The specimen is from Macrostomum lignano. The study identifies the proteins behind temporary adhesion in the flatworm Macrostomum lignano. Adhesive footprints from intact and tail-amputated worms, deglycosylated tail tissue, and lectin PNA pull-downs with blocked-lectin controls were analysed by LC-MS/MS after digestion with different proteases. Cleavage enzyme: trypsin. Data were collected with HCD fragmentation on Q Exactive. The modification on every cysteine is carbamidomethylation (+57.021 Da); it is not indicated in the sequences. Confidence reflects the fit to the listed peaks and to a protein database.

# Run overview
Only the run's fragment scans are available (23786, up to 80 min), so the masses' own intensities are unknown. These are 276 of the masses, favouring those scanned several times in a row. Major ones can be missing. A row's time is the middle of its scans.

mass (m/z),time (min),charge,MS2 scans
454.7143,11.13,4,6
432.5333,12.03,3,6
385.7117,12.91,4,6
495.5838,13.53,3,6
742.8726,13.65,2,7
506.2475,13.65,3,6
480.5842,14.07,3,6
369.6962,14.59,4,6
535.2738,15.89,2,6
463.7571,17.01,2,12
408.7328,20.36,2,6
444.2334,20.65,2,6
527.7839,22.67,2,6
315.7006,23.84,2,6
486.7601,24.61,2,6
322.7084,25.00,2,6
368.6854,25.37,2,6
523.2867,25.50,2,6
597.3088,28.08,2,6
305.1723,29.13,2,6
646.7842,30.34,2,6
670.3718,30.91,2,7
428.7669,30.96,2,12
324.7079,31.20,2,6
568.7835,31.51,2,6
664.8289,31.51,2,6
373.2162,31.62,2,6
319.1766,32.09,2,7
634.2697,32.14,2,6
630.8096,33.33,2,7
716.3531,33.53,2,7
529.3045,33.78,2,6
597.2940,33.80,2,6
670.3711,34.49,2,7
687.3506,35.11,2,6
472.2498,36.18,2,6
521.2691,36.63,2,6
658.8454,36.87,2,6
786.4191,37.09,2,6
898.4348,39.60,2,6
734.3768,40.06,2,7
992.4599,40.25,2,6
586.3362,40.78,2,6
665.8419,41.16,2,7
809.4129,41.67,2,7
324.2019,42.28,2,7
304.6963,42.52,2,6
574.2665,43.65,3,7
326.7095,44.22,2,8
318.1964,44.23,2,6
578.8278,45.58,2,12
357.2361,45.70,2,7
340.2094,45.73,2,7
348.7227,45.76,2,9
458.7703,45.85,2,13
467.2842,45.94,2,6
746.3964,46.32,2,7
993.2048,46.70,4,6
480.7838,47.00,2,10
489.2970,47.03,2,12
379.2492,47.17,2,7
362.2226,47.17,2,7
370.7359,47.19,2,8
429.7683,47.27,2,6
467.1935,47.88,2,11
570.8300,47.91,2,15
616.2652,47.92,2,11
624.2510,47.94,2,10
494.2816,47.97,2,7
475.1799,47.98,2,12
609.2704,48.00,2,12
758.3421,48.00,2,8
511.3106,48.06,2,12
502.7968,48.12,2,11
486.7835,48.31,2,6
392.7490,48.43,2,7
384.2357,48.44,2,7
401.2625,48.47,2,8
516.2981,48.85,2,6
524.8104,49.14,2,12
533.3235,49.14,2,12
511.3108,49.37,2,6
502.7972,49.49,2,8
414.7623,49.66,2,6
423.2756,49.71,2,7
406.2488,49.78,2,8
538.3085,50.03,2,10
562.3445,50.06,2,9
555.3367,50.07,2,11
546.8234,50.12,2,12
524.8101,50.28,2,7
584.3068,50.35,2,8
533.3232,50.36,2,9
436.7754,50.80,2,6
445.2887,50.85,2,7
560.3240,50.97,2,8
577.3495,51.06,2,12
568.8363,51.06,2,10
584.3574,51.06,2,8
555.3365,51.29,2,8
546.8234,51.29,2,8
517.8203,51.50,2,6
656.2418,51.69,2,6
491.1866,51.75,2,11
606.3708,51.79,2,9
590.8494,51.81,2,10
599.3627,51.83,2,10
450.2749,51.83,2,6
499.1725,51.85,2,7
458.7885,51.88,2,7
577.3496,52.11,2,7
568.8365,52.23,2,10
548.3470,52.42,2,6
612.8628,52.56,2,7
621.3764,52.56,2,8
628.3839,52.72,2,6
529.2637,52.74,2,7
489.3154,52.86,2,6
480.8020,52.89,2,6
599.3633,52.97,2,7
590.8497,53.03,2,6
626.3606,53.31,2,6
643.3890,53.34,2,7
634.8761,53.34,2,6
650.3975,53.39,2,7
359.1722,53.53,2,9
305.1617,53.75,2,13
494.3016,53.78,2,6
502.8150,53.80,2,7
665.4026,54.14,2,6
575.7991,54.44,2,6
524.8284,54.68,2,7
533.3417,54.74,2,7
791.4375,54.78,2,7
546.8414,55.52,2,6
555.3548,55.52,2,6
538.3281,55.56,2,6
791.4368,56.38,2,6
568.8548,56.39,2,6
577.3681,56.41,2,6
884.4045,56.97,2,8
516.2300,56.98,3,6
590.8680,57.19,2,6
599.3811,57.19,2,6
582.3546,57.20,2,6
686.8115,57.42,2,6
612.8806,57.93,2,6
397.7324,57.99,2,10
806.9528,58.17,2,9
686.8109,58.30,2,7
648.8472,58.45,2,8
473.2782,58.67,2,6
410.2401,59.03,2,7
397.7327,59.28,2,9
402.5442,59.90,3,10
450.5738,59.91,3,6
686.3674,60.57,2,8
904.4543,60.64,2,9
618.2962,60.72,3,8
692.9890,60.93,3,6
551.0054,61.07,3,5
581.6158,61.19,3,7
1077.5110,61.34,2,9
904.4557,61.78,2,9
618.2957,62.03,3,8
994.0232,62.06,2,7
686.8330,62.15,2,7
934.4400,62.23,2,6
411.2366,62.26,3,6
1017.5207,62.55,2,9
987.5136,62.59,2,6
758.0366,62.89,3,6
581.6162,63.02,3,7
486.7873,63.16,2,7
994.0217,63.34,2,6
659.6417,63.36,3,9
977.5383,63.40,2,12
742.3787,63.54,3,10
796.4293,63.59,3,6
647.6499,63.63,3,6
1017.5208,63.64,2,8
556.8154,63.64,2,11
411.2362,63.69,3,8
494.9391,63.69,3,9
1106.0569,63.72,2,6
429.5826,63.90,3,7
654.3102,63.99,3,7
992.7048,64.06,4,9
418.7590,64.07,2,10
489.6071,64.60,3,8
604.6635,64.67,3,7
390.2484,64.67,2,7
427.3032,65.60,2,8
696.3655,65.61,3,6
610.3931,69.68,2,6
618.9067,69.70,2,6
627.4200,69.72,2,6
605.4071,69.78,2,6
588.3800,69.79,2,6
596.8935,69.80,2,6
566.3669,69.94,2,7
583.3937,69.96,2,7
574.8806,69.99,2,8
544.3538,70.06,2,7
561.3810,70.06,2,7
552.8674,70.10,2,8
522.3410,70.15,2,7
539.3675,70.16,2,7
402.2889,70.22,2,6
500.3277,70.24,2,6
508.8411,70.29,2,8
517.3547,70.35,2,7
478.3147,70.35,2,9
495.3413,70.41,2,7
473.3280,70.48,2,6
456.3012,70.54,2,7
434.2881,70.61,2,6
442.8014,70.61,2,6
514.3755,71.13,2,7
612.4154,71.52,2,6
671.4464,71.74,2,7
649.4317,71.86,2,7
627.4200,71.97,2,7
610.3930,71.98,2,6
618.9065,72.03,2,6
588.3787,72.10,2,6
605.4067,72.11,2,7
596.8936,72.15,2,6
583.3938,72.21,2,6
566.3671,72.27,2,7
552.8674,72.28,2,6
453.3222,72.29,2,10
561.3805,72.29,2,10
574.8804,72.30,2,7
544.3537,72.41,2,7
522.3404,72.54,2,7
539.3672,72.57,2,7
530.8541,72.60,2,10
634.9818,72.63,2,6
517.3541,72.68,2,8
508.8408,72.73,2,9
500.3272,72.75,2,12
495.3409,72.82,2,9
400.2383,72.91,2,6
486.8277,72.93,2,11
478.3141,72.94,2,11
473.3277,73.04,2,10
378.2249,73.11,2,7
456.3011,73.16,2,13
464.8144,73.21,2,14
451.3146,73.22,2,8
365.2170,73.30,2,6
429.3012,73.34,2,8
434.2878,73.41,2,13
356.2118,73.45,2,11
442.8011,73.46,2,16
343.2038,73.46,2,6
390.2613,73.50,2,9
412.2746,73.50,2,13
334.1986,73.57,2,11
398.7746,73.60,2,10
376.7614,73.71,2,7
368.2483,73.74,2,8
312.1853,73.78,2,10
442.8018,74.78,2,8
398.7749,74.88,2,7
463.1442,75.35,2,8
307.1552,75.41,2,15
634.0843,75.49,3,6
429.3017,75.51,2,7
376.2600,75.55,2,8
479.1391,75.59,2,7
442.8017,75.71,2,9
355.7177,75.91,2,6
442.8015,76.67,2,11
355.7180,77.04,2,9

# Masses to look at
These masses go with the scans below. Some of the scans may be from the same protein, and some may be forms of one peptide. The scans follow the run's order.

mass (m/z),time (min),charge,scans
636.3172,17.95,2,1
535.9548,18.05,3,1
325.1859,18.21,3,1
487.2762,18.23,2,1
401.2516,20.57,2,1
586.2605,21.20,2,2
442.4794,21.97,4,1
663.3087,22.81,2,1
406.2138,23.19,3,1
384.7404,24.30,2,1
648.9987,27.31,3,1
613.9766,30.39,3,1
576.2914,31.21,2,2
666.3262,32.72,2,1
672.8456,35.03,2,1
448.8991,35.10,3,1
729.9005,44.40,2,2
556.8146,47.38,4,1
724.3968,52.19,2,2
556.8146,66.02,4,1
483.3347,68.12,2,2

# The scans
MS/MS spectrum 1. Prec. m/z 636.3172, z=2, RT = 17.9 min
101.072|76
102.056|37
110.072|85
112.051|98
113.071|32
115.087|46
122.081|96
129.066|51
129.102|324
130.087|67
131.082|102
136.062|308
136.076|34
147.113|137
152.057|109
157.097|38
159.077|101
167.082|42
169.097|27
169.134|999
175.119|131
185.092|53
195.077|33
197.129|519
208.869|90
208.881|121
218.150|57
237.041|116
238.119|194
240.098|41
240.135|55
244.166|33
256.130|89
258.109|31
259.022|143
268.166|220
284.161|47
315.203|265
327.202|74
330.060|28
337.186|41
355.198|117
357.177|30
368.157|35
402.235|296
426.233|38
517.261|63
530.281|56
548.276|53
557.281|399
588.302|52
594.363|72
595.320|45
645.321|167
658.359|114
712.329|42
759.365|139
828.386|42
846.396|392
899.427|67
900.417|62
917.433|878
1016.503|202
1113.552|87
Best candidate: ASPVASNGADSPAK
Est. probability: 0.99
What each peak is: 101.072 (internal-GA-CO); 129.066 (internal-GA); 129.102 (y1-H2O); 130.087 (y1-NH3); 131.082 (a2); 147.113 (y1); 157.097 (internal-SP-CO); 159.077 (b2); 167.082 (internal-SP-H2O); 169.097 (internal-PA); 169.134 (internal-PV-CO); 185.092 (internal-SP); 197.129 (internal-PV); 218.150 (y2); 238.119 (b3-H2O); 256.130 (b3); 268.166 (internal-PVA); 284.161 (internal-SPV); 315.203 (y3); 327.202 (a4); 337.186 (b4-H2O); 355.198 (b4); 402.235 (y4); 426.233 (b5); 517.261 (y5); 548.276 (y12-H2O++); 557.281 (y12++); 588.302 (y6); 645.321 (y7); 759.365 (y8); 828.386 (y9-H2O); 846.396 (y9); 899.427 (y10-H2O); 917.433 (y10); 1016.503 (y11); 1113.552 (y12)

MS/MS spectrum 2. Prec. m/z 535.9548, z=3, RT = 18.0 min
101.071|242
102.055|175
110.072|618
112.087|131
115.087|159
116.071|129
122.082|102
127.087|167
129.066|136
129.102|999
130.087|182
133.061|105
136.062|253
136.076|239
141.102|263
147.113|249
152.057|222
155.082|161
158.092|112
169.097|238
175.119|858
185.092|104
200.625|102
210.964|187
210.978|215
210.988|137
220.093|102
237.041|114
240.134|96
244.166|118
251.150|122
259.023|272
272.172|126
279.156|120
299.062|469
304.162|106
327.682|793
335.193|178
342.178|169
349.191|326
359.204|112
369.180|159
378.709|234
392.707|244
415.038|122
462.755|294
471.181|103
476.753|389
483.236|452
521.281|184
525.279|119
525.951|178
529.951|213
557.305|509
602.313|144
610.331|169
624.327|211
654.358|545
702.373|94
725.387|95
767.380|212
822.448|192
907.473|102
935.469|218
Best candidate: SRRPAESPAPPTPSR
Est. probability: 0.99
What each peak is: 102.055 (immonium E); 112.087 (immonium R-NH3); 158.092 (y1-NH3); 175.119 (y1); 200.625 (b3++); 279.156 (y5++); 327.682 (y6++); 342.178 (y3-NH3); 349.191 (b6++); 359.204 (y3); 392.707 (b7++); 476.753 (b9++); 525.279 (b10++); 529.951 (prec-H2O+++); 557.305 (y5); 624.327 (b12++); 654.358 (y6); 767.380 (b7-NH3); 822.448 (y8); 935.469 (b9-NH3)

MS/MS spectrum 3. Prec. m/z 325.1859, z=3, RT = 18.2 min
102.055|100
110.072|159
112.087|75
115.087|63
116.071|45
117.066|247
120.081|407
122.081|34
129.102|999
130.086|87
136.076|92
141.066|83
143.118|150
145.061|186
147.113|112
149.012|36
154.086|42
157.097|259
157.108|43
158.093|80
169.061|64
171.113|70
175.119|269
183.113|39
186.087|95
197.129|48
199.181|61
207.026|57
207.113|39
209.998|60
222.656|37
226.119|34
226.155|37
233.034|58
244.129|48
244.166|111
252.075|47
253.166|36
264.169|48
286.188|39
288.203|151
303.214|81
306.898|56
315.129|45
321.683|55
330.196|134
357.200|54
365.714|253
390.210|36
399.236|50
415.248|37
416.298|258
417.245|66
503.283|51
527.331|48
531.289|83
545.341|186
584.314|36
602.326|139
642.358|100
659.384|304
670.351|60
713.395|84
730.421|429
Best candidate: SGVANEIRK
Est. probability: 0.99
What each peak is: 102.055 (immonium E); 112.087 (immonium R-NH3); 117.066 (a2); 129.102 (y1-H2O); 130.086 (y1-NH3); 145.061 (b2); 147.113 (y1); 226.119 (b3-H2O); 244.129 (b3); 264.169 (y4-H2O++); 286.188 (y2-NH3); 303.214 (y2); 315.129 (internal-ANE); 321.683 (y5-NH3++); 330.196 (y5++); 357.200 (y6-NH3++); 365.714 (y6++); 399.236 (internal-EIR); 415.248 (y7++); 416.298 (y3); 527.331 (y4-H2O); 545.341 (y4); 642.358 (y5-NH3); 659.384 (y5); 713.395 (y6-NH3); 730.421 (y6)

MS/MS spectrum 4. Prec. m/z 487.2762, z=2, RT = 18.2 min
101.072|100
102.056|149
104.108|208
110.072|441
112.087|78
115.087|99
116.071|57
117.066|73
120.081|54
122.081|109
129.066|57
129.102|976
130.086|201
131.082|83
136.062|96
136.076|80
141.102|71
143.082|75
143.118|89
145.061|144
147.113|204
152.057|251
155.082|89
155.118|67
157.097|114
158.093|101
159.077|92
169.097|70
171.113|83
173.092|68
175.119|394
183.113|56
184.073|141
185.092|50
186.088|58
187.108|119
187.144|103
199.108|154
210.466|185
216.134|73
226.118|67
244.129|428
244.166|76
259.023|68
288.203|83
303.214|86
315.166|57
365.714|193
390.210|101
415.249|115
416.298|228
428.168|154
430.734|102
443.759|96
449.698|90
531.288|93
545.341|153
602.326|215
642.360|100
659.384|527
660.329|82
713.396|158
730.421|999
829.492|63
Same neutral mass as scan 3, in a different charge state and at about the same time. Shared peaks include that scan's y1, y2, y3, y4, y5, y6, y6++ and y7++.
Best candidate: SGVANEIRK
Est. probability: 0.99
What each peak is: 102.056 (immonium E); 112.087 (immonium R-NH3); 117.066 (a2); 129.102 (y1-H2O); 130.086 (y1-NH3); 145.061 (b2); 147.113 (y1); 216.134 (a3); 226.118 (b3-H2O); 244.129 (b3); 303.214 (y2); 315.166 (b4); 365.714 (y6++); 415.249 (y7++); 416.298 (y3); 443.759 (y8++); 545.341 (y4); 642.360 (y5-NH3); 659.384 (y5); 713.396 (y6-NH3); 730.421 (y6); 829.492 (y7)

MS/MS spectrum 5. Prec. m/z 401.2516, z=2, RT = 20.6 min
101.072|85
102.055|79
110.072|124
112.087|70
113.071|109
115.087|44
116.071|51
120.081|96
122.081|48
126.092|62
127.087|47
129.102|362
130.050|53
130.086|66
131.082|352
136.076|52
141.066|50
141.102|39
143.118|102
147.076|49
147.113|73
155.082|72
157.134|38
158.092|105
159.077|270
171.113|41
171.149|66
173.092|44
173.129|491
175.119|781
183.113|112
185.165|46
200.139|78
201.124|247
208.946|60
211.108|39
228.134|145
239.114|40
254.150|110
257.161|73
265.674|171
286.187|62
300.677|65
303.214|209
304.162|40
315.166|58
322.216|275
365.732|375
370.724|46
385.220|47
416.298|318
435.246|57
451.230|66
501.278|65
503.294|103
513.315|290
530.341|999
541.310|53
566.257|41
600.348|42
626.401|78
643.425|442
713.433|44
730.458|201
Best candidate: ASLNLKR
Est. probability: 0.99
What each peak is: 112.087 (immonium R-NH3); 131.082 (a2); 141.066 (b2-H2O); 158.092 (y1-NH3); 159.077 (b2); 173.129 (internal-SL-CO); 175.119 (y1); 183.113 (internal-SL-H2O); 200.139 (internal-LN-CO); 201.124 (internal-SL); 228.134 (internal-LN); 254.150 (b3-H2O); 257.161 (y4-NH3++); 265.674 (y4++); 286.187 (y2-NH3); 303.214 (y2); 315.166 (internal-SLN); 322.216 (y5++); 365.732 (y6++); 416.298 (y3); 513.315 (y4-NH3); 530.341 (y4); 626.401 (y5-NH3); 643.425 (y5); 713.433 (y6-NH3); 730.458 (y6)

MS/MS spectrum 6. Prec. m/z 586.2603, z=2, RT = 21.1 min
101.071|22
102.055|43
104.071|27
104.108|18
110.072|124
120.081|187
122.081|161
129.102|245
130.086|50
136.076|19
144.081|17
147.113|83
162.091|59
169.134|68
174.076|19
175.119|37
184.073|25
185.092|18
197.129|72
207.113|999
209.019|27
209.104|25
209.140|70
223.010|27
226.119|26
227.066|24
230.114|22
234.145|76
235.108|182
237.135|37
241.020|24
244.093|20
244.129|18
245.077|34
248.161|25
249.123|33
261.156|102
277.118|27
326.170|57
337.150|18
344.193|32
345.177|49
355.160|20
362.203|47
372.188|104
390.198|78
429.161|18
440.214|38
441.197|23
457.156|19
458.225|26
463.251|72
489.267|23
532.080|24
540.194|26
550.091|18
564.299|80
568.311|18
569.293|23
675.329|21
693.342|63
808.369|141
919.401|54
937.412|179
Best candidate: SFEDETTQSK
Est. probability: 0.99
What each peak is: 101.071 (immonium Q); 102.055 (immonium E); 120.081 (immonium F); 129.102 (y1-H2O); 130.086 (y1-NH3); 147.113 (y1); 207.113 (a2); 227.066 (internal-ED-H2O); 230.114 (internal-TQ); 234.145 (y2); 235.108 (b2); 245.077 (internal-ED); 249.123 (internal-FE-CO); 277.118 (internal-FE); 344.193 (y3-H2O); 345.177 (y3-NH3); 362.203 (y3); 463.251 (y4); 564.299 (y5); 675.329 (y6-H2O); 693.342 (y6); 808.369 (y7); 919.401 (y8-H2O); 937.412 (y8)

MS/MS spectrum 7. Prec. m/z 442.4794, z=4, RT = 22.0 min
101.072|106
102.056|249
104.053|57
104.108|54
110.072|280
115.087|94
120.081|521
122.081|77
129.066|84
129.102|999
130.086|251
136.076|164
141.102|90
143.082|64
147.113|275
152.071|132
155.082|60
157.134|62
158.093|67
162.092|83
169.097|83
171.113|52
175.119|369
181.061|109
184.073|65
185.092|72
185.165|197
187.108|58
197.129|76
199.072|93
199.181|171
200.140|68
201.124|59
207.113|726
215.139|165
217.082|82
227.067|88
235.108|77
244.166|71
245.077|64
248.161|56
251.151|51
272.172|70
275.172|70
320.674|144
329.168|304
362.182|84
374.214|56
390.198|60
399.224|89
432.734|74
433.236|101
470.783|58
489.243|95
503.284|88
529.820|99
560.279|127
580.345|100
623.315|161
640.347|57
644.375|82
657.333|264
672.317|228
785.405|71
Best candidate: SFEDETTQSKRPITK
Est. probability: 0.90
What each peak is: 101.072 (immonium Q); 102.056 (immonium E); 120.081 (immonium F); 129.102 (y1-H2O); 130.086 (y1-NH3); 147.113 (y1); 207.113 (a2); 235.108 (b2); 248.161 (y2); 470.783 (y8-NH3++); 529.820 (y9++); 580.345 (y10++)

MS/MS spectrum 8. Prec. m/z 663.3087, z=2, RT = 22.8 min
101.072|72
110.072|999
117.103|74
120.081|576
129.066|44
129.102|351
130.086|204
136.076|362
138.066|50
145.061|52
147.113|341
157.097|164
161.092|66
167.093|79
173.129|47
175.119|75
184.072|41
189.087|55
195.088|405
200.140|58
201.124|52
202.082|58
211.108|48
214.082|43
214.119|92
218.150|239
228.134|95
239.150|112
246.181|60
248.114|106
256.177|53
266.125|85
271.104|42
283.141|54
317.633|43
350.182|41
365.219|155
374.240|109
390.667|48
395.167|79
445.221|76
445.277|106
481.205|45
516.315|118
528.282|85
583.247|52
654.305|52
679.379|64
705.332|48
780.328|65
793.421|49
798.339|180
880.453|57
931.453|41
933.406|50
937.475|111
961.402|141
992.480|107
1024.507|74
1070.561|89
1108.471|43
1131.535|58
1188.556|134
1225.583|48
Best candidate: HGAETSSQYFAK
Est. probability: 0.99
What each peak is: 101.072 (immonium Q); 110.072 (immonium H); 120.081 (immonium F); 129.066 (internal-GA); 129.102 (y1-H2O); 130.086 (y1-NH3); 136.076 (immonium Y); 147.113 (y1); 161.092 (internal-TS-CO); 167.093 (a2); 189.087 (internal-TS); 195.088 (b2); 200.140 (y2-H2O); 201.124 (y2-NH3); 218.150 (y2); 248.114 (b3-H2O); 266.125 (b3); 365.219 (y3); 390.667 (b8-H2O++); 395.167 (b4); 481.205 (b9++); 528.282 (y4); 583.247 (b6); 654.305 (prec-H2O++); 780.328 (b8-H2O); 798.339 (b8); 931.453 (y8); 933.406 (a9); 961.402 (b9); 1108.471 (b10); 1131.535 (y10); 1188.556 (y11)

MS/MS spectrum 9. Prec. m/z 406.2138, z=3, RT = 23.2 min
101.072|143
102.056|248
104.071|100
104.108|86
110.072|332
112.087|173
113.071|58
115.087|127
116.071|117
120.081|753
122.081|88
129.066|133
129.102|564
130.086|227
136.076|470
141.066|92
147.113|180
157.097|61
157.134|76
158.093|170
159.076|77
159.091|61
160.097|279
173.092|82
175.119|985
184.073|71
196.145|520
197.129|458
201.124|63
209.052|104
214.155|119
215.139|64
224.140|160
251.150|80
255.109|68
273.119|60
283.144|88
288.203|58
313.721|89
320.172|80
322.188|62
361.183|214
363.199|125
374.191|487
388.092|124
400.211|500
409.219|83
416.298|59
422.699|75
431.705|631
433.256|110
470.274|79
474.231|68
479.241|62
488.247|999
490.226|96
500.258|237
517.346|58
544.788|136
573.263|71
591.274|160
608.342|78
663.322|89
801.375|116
Best candidate: QLLDRTEADR
Est. probability: 0.99
What each peak is: 101.072 (a1); 102.056 (immonium E); 112.087 (immonium R-NH3); 158.093 (y1-NH3); 175.119 (y1); 214.155 (a2); 224.140 (b2-H2O); 273.119 (y2-NH3); 361.183 (y3); 374.191 (y6++); 400.211 (prec-H2O+++); 422.699 (y7-H2O++); 431.705 (y7++); 479.241 (y8-H2O++); 488.247 (y8++); 490.226 (y4); 544.788 (y9++); 573.263 (y5-H2O); 591.274 (y5)

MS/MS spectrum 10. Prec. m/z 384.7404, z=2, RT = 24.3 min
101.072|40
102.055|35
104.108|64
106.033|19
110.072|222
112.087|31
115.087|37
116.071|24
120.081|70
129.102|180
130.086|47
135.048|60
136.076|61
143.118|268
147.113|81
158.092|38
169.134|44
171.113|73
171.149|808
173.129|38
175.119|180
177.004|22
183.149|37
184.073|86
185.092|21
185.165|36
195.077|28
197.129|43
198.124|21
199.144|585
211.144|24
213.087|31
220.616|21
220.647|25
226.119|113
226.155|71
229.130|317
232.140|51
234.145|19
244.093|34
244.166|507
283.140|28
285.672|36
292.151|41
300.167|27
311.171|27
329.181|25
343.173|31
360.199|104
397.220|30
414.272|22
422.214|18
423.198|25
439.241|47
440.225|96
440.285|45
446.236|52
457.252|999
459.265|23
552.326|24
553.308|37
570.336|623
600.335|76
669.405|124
Best candidate: VVLPQGR
Est. probability: 0.99
What each peak is: 101.072 (immonium Q); 112.087 (immonium R-NH3); 158.092 (y1-NH3); 171.149 (a2); 175.119 (y1); 183.149 (internal-LP-CO); 198.124 (internal-PQ-CO); 199.144 (b2); 211.144 (internal-LP); 220.616 (y4-NH3++); 226.119 (internal-PQ); 229.130 (y4++); 232.140 (y2); 283.140 (internal-PQG); 285.672 (y5++); 343.173 (y3-NH3); 360.199 (y3); 439.241 (y4-H2O); 440.225 (y4-NH3); 457.252 (y4); 553.308 (y5-NH3); 570.336 (y5); 669.405 (y6)

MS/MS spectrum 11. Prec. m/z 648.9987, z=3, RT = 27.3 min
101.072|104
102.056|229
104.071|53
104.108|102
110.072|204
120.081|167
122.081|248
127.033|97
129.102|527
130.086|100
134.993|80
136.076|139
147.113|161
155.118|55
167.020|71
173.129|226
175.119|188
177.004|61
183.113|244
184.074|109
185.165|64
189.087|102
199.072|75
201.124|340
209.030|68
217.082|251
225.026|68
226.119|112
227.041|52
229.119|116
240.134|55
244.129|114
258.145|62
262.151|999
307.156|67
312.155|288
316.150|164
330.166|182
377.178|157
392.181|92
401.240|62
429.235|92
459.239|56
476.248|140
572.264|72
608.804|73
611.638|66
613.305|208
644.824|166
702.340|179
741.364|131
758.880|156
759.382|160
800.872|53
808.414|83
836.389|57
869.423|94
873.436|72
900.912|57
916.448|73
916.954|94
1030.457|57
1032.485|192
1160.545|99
Best candidate: LSEVIDKQYQQHVDSR
Est. probability: 0.99
What each peak is: 101.072 (immonium Q); 102.056 (immonium E); 110.072 (immonium H); 136.076 (immonium Y); 173.129 (a2); 175.119 (y1); 183.113 (b2-H2O); 189.087 (internal-SE-CO); 199.072 (internal-SE-H2O); 201.124 (b2); 217.082 (internal-SE); 229.119 (internal-EV); 244.129 (internal-DK); 262.151 (y2); 307.156 (y5++); 312.155 (b3-H2O); 316.150 (internal-SEV); 330.166 (b3); 377.178 (y3); 401.240 (a4); 429.235 (b4); 476.248 (y4); 572.264 (y9-NH3++); 613.305 (y5); 644.824 (y10++); 702.340 (y11++); 741.364 (y6); 758.880 (y12++); 759.382 (y12++ isotope); 808.414 (y13++); 869.423 (y7); 916.448 (y15++); 916.954 (y15++ isotope); 1032.485 (y8); 1160.545 (y9)

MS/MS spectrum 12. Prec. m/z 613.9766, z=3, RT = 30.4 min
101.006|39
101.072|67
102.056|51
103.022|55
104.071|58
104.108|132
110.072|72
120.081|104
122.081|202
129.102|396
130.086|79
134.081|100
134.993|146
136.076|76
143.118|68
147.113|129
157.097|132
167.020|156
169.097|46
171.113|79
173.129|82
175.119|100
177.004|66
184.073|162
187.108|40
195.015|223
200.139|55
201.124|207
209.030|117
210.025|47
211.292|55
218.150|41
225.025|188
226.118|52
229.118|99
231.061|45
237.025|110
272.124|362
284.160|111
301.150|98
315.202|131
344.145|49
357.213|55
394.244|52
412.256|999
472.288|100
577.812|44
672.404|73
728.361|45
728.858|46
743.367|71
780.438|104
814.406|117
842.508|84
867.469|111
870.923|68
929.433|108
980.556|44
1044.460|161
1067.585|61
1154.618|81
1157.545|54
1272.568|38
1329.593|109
Best candidate: VGDLDDASSLSPRDPPAK
Est. probability: 0.99
What each peak is: 129.102 (a2); 130.086 (y1-NH3); 147.113 (y1); 157.097 (b2); 169.097 (internal-PA); 200.139 (y2-H2O); 201.124 (y2-NH3); 218.150 (y2); 229.118 (internal-DL); 231.061 (internal-DD); 272.124 (b3); 315.202 (y3); 344.145 (internal-DLD); 394.244 (y4-H2O); 412.256 (y4); 577.812 (y11++); 728.361 (y14++); 728.858 (y14++ isotope); 780.438 (y7); 867.469 (y8); 870.923 (y17++); 980.556 (y9); 1067.585 (y10); 1154.618 (y11)

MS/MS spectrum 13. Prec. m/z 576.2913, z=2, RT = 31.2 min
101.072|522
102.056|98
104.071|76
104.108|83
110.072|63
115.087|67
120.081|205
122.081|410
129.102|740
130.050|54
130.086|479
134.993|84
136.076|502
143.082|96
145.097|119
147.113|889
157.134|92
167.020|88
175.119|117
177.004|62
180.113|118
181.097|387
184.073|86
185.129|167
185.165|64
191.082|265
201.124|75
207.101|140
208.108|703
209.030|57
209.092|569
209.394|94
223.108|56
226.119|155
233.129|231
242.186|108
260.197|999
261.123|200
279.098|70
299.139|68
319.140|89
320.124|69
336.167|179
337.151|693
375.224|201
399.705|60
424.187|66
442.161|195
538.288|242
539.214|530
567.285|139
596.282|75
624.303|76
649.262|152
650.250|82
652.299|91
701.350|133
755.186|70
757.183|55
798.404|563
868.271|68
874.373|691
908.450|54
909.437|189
Best candidate: QPQPYYDIK
Est. probability: 0.99
What each peak is: 101.072 (a1); 129.102 (y1-H2O); 130.086 (y1-NH3); 136.076 (immonium Y); 147.113 (y1); 208.108 (b2-H2O); 209.092 (b2-NH3); 226.119 (b2); 233.129 (internal-PY-CO); 242.186 (y2-H2O); 260.197 (y2); 261.123 (internal-PY); 279.098 (internal-YD); 336.167 (b3-H2O); 337.151 (b3-NH3); 375.224 (y3); 399.705 (y6++); 424.187 (internal-PYY); 442.161 (internal-YYD); 538.288 (y4); 539.214 (internal-PYYD); 567.285 (prec-H2O++); 596.282 (b5-H2O); 652.299 (internal-PYYDI); 701.350 (y5); 798.404 (y6); 874.373 (b7-H2O); 908.450 (y7-H2O); 909.437 (y7-NH3)

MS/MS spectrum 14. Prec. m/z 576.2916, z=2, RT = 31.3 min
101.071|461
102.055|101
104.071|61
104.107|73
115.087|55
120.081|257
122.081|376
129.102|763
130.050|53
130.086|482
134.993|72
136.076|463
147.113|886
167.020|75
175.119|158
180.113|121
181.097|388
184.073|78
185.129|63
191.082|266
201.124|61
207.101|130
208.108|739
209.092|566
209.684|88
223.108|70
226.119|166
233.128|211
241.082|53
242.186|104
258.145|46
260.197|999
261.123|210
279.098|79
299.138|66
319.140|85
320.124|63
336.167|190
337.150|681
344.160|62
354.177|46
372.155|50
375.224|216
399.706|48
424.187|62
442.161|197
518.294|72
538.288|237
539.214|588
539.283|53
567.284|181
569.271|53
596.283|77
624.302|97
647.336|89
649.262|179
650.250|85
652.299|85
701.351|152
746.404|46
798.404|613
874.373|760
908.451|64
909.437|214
The same precursor as scan 13 and at about the same time. Shared peaks include scan 13's b2, y1, y2, y3, y4, y5, y6 and y6++.
Best candidate: QPQPYYDIK
Est. probability: 0.99
What each peak is: 101.071 (a1); 129.102 (y1-H2O); 130.086 (y1-NH3); 136.076 (immonium Y); 147.113 (y1); 208.108 (b2-H2O); 209.092 (b2-NH3); 226.119 (b2); 233.128 (internal-PY-CO); 242.186 (y2-H2O); 260.197 (y2); 261.123 (internal-PY); 279.098 (internal-YD); 336.167 (b3-H2O); 337.150 (b3-NH3); 354.177 (b3); 375.224 (y3); 399.706 (y6++); 424.187 (internal-PYY); 442.161 (internal-YYD); 538.288 (y4); 539.214 (internal-PYYD); 567.284 (prec-H2O++); 596.283 (b5-H2O); 652.299 (internal-PYYDI); 701.351 (y5); 798.404 (y6); 874.373 (b7-H2O); 908.451 (y7-H2O); 909.437 (y7-NH3)

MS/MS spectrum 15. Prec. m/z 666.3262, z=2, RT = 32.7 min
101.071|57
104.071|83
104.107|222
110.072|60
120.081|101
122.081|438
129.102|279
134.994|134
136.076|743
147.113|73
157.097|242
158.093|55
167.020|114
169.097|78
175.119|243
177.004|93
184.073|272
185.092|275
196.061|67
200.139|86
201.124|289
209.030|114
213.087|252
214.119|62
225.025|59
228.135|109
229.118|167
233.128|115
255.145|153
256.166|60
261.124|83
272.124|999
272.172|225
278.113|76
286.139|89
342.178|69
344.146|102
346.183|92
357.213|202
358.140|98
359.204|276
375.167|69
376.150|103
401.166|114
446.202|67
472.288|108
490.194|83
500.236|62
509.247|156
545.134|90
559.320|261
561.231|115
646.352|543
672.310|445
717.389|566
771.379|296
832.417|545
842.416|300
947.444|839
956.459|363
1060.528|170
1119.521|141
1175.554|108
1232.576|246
Relative to scan 12, this peptide measures about 508.27 Da lighter. Recurring here: scan 12's b2 and b3. Moved by the same mass: that scan's y7 to 272.172 (y2 here), y8 to 359.204 (y3 here), y9 to 472.288 (y4 here), y10 to 559.320 (y5 here), y11 to 646.352 (y6 here).
Best candidate: VGDLDDASSLSPR
Est. probability: 0.99
What each peak is: 129.102 (a2); 157.097 (b2); 158.093 (y1-NH3); 175.119 (y1); 185.092 (internal-SP); 201.124 (internal-SL); 229.118 (internal-DL); 255.145 (y2-NH3); 272.124 (b3); 272.172 (y2); 286.139 (internal-GDL); 342.178 (y3-NH3); 344.146 (internal-DLD); 359.204 (y3); 401.166 (internal-GDLD); 472.288 (y4); 500.236 (b5); 559.320 (y5); 646.352 (y6); 717.389 (y7); 832.417 (y8); 947.444 (y9); 1060.528 (y10); 1175.554 (y11); 1232.576 (y12)

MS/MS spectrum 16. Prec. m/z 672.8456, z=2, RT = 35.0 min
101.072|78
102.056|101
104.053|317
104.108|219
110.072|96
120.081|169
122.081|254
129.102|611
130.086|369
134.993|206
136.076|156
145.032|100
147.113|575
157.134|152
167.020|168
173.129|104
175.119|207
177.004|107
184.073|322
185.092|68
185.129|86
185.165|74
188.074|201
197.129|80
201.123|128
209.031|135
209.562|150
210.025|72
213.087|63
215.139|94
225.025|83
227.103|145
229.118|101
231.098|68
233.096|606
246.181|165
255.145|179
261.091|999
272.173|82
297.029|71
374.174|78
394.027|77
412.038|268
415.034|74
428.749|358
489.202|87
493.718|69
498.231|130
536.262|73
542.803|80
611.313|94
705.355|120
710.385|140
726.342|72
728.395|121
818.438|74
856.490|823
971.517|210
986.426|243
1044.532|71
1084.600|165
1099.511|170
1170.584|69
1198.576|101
Best candidate: MEIDPERDIVK
Est. probability: 0.99
What each peak is: 102.056 (immonium E); 104.053 (immonium M); 129.102 (y1-H2O); 130.086 (y1-NH3); 147.113 (y1); 185.092 (internal-DP-CO); 201.123 (internal-ID-CO); 213.087 (internal-DP); 227.103 (internal-PE); 229.118 (internal-ID); 233.096 (a2); 246.181 (y2); 261.091 (b2); 374.174 (b3); 428.749 (y7++); 489.202 (b4); 493.718 (b8++); 498.231 (internal-DPER); 542.803 (y9++); 611.313 (internal-PERDI); 710.385 (internal-PERDIV); 856.490 (y7); 971.517 (y8); 986.426 (b8); 1084.600 (y9); 1099.511 (b9); 1170.584 (a10); 1198.576 (b10)

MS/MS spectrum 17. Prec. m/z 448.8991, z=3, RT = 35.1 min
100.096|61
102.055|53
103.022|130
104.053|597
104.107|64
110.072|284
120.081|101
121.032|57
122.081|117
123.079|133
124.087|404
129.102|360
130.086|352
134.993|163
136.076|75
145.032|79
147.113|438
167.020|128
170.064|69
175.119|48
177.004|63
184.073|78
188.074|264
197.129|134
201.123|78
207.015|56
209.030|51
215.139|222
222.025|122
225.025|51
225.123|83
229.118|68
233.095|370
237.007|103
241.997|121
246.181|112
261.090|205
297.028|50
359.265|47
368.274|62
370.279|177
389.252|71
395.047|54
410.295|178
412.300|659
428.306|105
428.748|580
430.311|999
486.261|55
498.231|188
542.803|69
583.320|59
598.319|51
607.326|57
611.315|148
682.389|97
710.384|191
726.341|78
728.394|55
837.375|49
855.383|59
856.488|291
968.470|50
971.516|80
Same neutral mass as scan 16, at another charge and at about the same time. Recurring here: scan 16's b2, y1, y2, y7, y7++, y8 and y9++.
Best candidate: MEIDPERDIVK
Est. probability: 0.99
What each peak is: 102.055 (immonium E); 104.053 (immonium M); 129.102 (y1-H2O); 130.086 (y1-NH3); 147.113 (y1); 233.095 (a2); 246.181 (y2); 261.090 (b2); 359.265 (y3); 428.748 (y7++); 486.261 (y8++); 498.231 (internal-DPER); 542.803 (y9++); 598.319 (y10-H2O++); 607.326 (y10++); 611.315 (internal-PERDI); 710.384 (internal-PERDIV); 856.488 (y7); 971.516 (y8)

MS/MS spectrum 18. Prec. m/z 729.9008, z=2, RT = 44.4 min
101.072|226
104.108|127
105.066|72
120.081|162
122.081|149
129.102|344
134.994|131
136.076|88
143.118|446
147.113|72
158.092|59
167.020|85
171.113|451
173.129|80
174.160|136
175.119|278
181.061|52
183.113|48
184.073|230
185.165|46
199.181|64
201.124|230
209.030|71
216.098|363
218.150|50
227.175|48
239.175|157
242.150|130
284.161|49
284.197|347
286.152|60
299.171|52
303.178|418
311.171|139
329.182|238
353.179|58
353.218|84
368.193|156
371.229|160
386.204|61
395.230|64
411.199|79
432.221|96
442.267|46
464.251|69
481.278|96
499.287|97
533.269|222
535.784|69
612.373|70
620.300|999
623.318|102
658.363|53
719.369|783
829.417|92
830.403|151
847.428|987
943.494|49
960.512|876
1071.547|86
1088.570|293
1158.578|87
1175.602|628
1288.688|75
Best candidate: GLLSQLQVSTEQR
Est. probability: 0.99
What each peak is: 101.072 (immonium Q); 143.118 (a2); 158.092 (y1-NH3); 171.113 (b2); 173.129 (internal-LS-CO); 175.119 (y1); 183.113 (internal-LS-H2O); 199.181 (internal-LL-CO); 201.124 (internal-LS); 216.098 (internal-SQ); 227.175 (internal-LL); 242.150 (internal-QL); 284.197 (b3); 286.152 (y2-NH3); 303.178 (y2); 311.171 (internal-LSQ-H2O); 329.182 (internal-LSQ); 353.218 (b4-H2O); 371.229 (b4); 432.221 (y3); 442.267 (internal-LLSQ); 481.278 (b5-H2O); 499.287 (b5); 533.269 (y4); 535.784 (y9-H2O++); 612.373 (b6); 620.300 (y5); 719.369 (y6); 829.417 (y7-H2O); 830.403 (y7-NH3); 847.428 (y7); 943.494 (y8-NH3); 960.512 (y8); 1071.547 (y9-NH3); 1088.570 (y9); 1158.578 (y10-NH3); 1175.602 (y10); 1288.688 (y11)

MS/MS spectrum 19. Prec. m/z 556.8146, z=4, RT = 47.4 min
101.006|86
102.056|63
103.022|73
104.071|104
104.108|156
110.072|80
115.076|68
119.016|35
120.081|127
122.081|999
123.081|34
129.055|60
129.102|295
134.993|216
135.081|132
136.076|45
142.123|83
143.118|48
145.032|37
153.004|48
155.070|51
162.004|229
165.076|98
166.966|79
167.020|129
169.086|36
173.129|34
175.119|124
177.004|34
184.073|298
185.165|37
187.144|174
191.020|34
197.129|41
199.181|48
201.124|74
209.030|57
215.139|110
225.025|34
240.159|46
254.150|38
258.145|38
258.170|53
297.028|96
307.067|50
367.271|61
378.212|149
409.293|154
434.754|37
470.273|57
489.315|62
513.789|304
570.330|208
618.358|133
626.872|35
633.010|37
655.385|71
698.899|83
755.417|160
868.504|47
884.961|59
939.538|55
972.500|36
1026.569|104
Best candidate: LTLKNEESGLISALHEVSKR
Est. probability: 0.99
What each peak is: 102.056 (immonium E); 110.072 (immonium H); 175.119 (y1); 187.144 (a2); 197.129 (b2-H2O); 215.139 (b2); 258.145 (internal-SGL); 378.212 (y6++); 434.754 (y7++); 470.273 (y8++); 489.315 (y4); 513.789 (y9++); 570.330 (y10++); 618.358 (y5); 626.872 (y11++); 633.010 (y17+++); 655.385 (y12++); 698.899 (y13++); 755.417 (y6); 868.504 (y7); 884.961 (y16++); 939.538 (y8); 972.500 (b9); 1026.569 (y9)

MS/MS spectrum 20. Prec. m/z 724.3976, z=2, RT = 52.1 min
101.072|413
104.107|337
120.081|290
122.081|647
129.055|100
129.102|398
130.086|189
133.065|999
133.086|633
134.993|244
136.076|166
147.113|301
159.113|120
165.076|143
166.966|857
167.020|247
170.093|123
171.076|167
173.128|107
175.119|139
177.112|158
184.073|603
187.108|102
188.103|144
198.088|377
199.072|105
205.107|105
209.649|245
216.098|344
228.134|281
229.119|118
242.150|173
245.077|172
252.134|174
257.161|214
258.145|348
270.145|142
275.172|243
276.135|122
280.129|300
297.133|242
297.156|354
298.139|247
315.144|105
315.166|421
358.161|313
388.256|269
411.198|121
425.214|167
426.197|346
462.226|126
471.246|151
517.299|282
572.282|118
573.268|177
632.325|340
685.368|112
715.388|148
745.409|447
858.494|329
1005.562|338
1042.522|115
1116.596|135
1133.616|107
Best candidate: QSVQFIIDELQK
Est. probability: 0.99
What each peak is: 101.072 (a1); 120.081 (immonium F); 129.102 (y1-H2O); 130.086 (y1-NH3); 147.113 (y1); 159.113 (internal-SV-CO); 187.108 (internal-SV); 188.103 (a2); 198.088 (b2-H2O); 199.072 (b2-NH3); 216.098 (b2); 228.134 (internal-VQ); 229.119 (internal-ID); 242.150 (internal-LQ); 245.077 (internal-DE); 257.161 (y2-H2O); 258.145 (y2-NH3); 275.172 (y2); 276.135 (internal-QF); 297.156 (b3-H2O); 298.139 (b3-NH3); 315.166 (b3); 358.161 (internal-IDE); 388.256 (y3); 425.214 (b4-H2O); 426.197 (b4-NH3); 471.246 (internal-IIDE); 517.299 (y4); 572.282 (b5-H2O); 573.268 (b5-NH3); 632.325 (y5); 685.368 (b6-H2O); 715.388 (prec-H2O++); 745.409 (y6); 858.494 (y7); 1005.562 (y8); 1042.522 (b9-H2O); 1116.596 (y9-NH3); 1133.616 (y9)

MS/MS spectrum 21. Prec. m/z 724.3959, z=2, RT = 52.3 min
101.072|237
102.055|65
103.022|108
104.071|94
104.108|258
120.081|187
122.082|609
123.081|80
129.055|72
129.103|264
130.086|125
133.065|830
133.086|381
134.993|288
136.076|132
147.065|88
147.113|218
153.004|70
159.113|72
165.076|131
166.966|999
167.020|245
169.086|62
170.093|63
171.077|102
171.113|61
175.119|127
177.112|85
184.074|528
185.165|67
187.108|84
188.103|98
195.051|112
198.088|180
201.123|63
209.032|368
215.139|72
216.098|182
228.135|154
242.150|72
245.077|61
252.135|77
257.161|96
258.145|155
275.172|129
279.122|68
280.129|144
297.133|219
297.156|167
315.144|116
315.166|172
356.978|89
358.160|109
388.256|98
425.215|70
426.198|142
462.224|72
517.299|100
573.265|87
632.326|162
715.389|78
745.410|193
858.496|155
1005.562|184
Same precursor as scan 20 and at about the same time. Shared peaks include that scan's y1, y2, y3, y4, y5, y6, y7 and y8.
Best candidate: QSVQFIIDELQK
Est. probability: 0.99
What each peak is: 101.072 (a1); 102.055 (immonium E); 120.081 (immonium F); 129.103 (y1-H2O); 130.086 (y1-NH3); 147.113 (y1); 188.103 (a2); 198.088 (b2-H2O); 216.098 (b2); 257.161 (y2-H2O); 258.145 (y2-NH3); 275.172 (y2); 297.156 (b3-H2O); 315.166 (b3); 358.160 (internal-IDE); 388.256 (y3); 425.215 (b4-H2O); 426.198 (b4-NH3); 517.299 (y4); 573.265 (b5-NH3); 632.326 (y5); 715.389 (prec-H2O++); 745.410 (y6); 858.496 (y7); 1005.562 (y8)

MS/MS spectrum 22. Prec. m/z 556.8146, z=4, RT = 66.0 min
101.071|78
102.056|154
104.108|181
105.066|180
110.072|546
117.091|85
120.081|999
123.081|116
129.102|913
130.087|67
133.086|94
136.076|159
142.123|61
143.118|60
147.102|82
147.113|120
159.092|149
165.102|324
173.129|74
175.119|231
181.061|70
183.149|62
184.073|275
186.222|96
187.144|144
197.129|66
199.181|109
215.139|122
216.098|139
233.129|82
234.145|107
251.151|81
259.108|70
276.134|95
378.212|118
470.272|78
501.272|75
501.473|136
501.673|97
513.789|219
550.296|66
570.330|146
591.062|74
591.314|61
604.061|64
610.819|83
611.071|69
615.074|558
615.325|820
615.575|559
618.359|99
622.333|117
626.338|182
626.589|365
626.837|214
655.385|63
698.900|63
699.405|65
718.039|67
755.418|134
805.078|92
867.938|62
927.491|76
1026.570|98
The same precursor as scan 19, but 19 min later. Shared peaks include scan 19's y6, y6++, y8++, y9, y9++, y10++, y12++ and y13++.
Best candidate: LTLKNEESGLISALHEVSKR
Est. probability: 0.99
What each peak is: 102.056 (immonium E); 110.072 (immonium H); 175.119 (y1); 187.144 (a2); 197.129 (b2-H2O); 215.139 (b2); 378.212 (y6++); 470.272 (y8++); 513.789 (y9++); 570.330 (y10++); 618.359 (y5); 655.385 (y12++); 698.900 (y13++); 699.405 (b6); 755.418 (y6); 1026.570 (y9)

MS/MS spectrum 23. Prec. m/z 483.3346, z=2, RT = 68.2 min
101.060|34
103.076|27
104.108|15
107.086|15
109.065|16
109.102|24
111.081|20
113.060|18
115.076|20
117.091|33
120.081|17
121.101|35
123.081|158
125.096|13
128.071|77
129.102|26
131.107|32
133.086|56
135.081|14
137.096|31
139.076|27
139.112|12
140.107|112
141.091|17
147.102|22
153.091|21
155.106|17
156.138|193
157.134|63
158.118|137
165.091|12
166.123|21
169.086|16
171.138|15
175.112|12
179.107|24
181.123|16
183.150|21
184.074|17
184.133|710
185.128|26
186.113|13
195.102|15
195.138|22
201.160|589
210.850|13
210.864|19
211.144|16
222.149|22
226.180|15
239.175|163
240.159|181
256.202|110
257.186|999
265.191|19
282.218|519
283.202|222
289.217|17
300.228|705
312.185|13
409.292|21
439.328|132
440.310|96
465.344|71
Best candidate: no peptide assigned

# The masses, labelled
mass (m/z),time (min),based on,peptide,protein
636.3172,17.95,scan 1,ASPVASNGADSPAK,DEK-C domain-containing protein (A0A267FSD7)
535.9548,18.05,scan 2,SRRPAESPAPPTPSR,DEK-C domain-containing protein (A0A267FSD7)
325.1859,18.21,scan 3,SGVANEIRK,DEK-C domain-containing protein (A0A267FSD7)
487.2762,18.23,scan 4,SGVANEIRK,DEK-C domain-containing protein (A0A267FSD7)
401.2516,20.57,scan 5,ASLNLKR,VWFD domain-containing protein (A0A1I8GGF5)
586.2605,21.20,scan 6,SFEDETTQSK,VWFD domain-containing protein (A0A1I8GGF5)
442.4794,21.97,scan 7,SFEDETTQSKRPITK,VWFD domain-containing protein (A0A1I8GGF5)
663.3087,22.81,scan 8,HGAETSSQYFAK,VWFD domain-containing protein (A0A1I8GGF5)
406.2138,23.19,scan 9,QLLDRTEADR,VWFD domain-containing protein (A0A1I8GGF5)
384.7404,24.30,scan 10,VVLPQGR,DEK-C domain-containing protein (A0A267FSD7)
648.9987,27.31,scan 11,LSEVIDKQYQQHVDSR,DEK-C domain-containing protein (A0A267FSD7)
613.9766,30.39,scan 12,VGDLDDASSLSPRDPPAK,VWFD domain-containing protein (A0A1I8GGF5)
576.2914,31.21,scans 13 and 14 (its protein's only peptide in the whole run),QPQPYYDIK,"ATP synthase F(0) complex subunit e, mitochondrial (A0A267ED44) (rests on one peptide)"
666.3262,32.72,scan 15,VGDLDDASSLSPR,VWFD domain-containing protein (A0A1I8GGF5)
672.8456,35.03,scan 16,MEIDPERDIVK,VWFD domain-containing protein (A0A1I8GGF5)
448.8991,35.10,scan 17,MEIDPERDIVK,VWFD domain-containing protein (A0A1I8GGF5)
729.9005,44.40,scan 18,GLLSQLQVSTEQR,VWFD domain-containing protein (A0A1I8GGF5)
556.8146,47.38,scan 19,LTLKNEESGLISALHEVSKR,VWFD domain-containing protein (A0A1I8GGF5)
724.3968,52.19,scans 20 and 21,QSVQFIIDELQK,VWFD domain-containing protein (A0A1I8GGF5)
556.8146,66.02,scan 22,LTLKNEESGLISALHEVSKR,VWFD domain-containing protein (A0A1I8GGF5)
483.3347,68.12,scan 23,no label,-

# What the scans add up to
- Scans 1, 2, 3, 4, 10 and 11: 5 peptides of DEK-C domain-containing protein (BOX15_Mlig024736g3, A0A267FSD7). These scans cover residues 34-47, 84-98, 111-133 and 166-174 of its 455 residues.
- Scans 5, 6, 7, 8, 9, 12, 15, 16, 17, 18, 19, 20, 21 and 22: 11 peptides of VWFD domain-containing protein (A0A1I8GGF5). These scans cover residues 96-113, 143-162, 213-227, 234-244, 273-292, 328-339, 414-425 and 620-629 of its 3924 residues.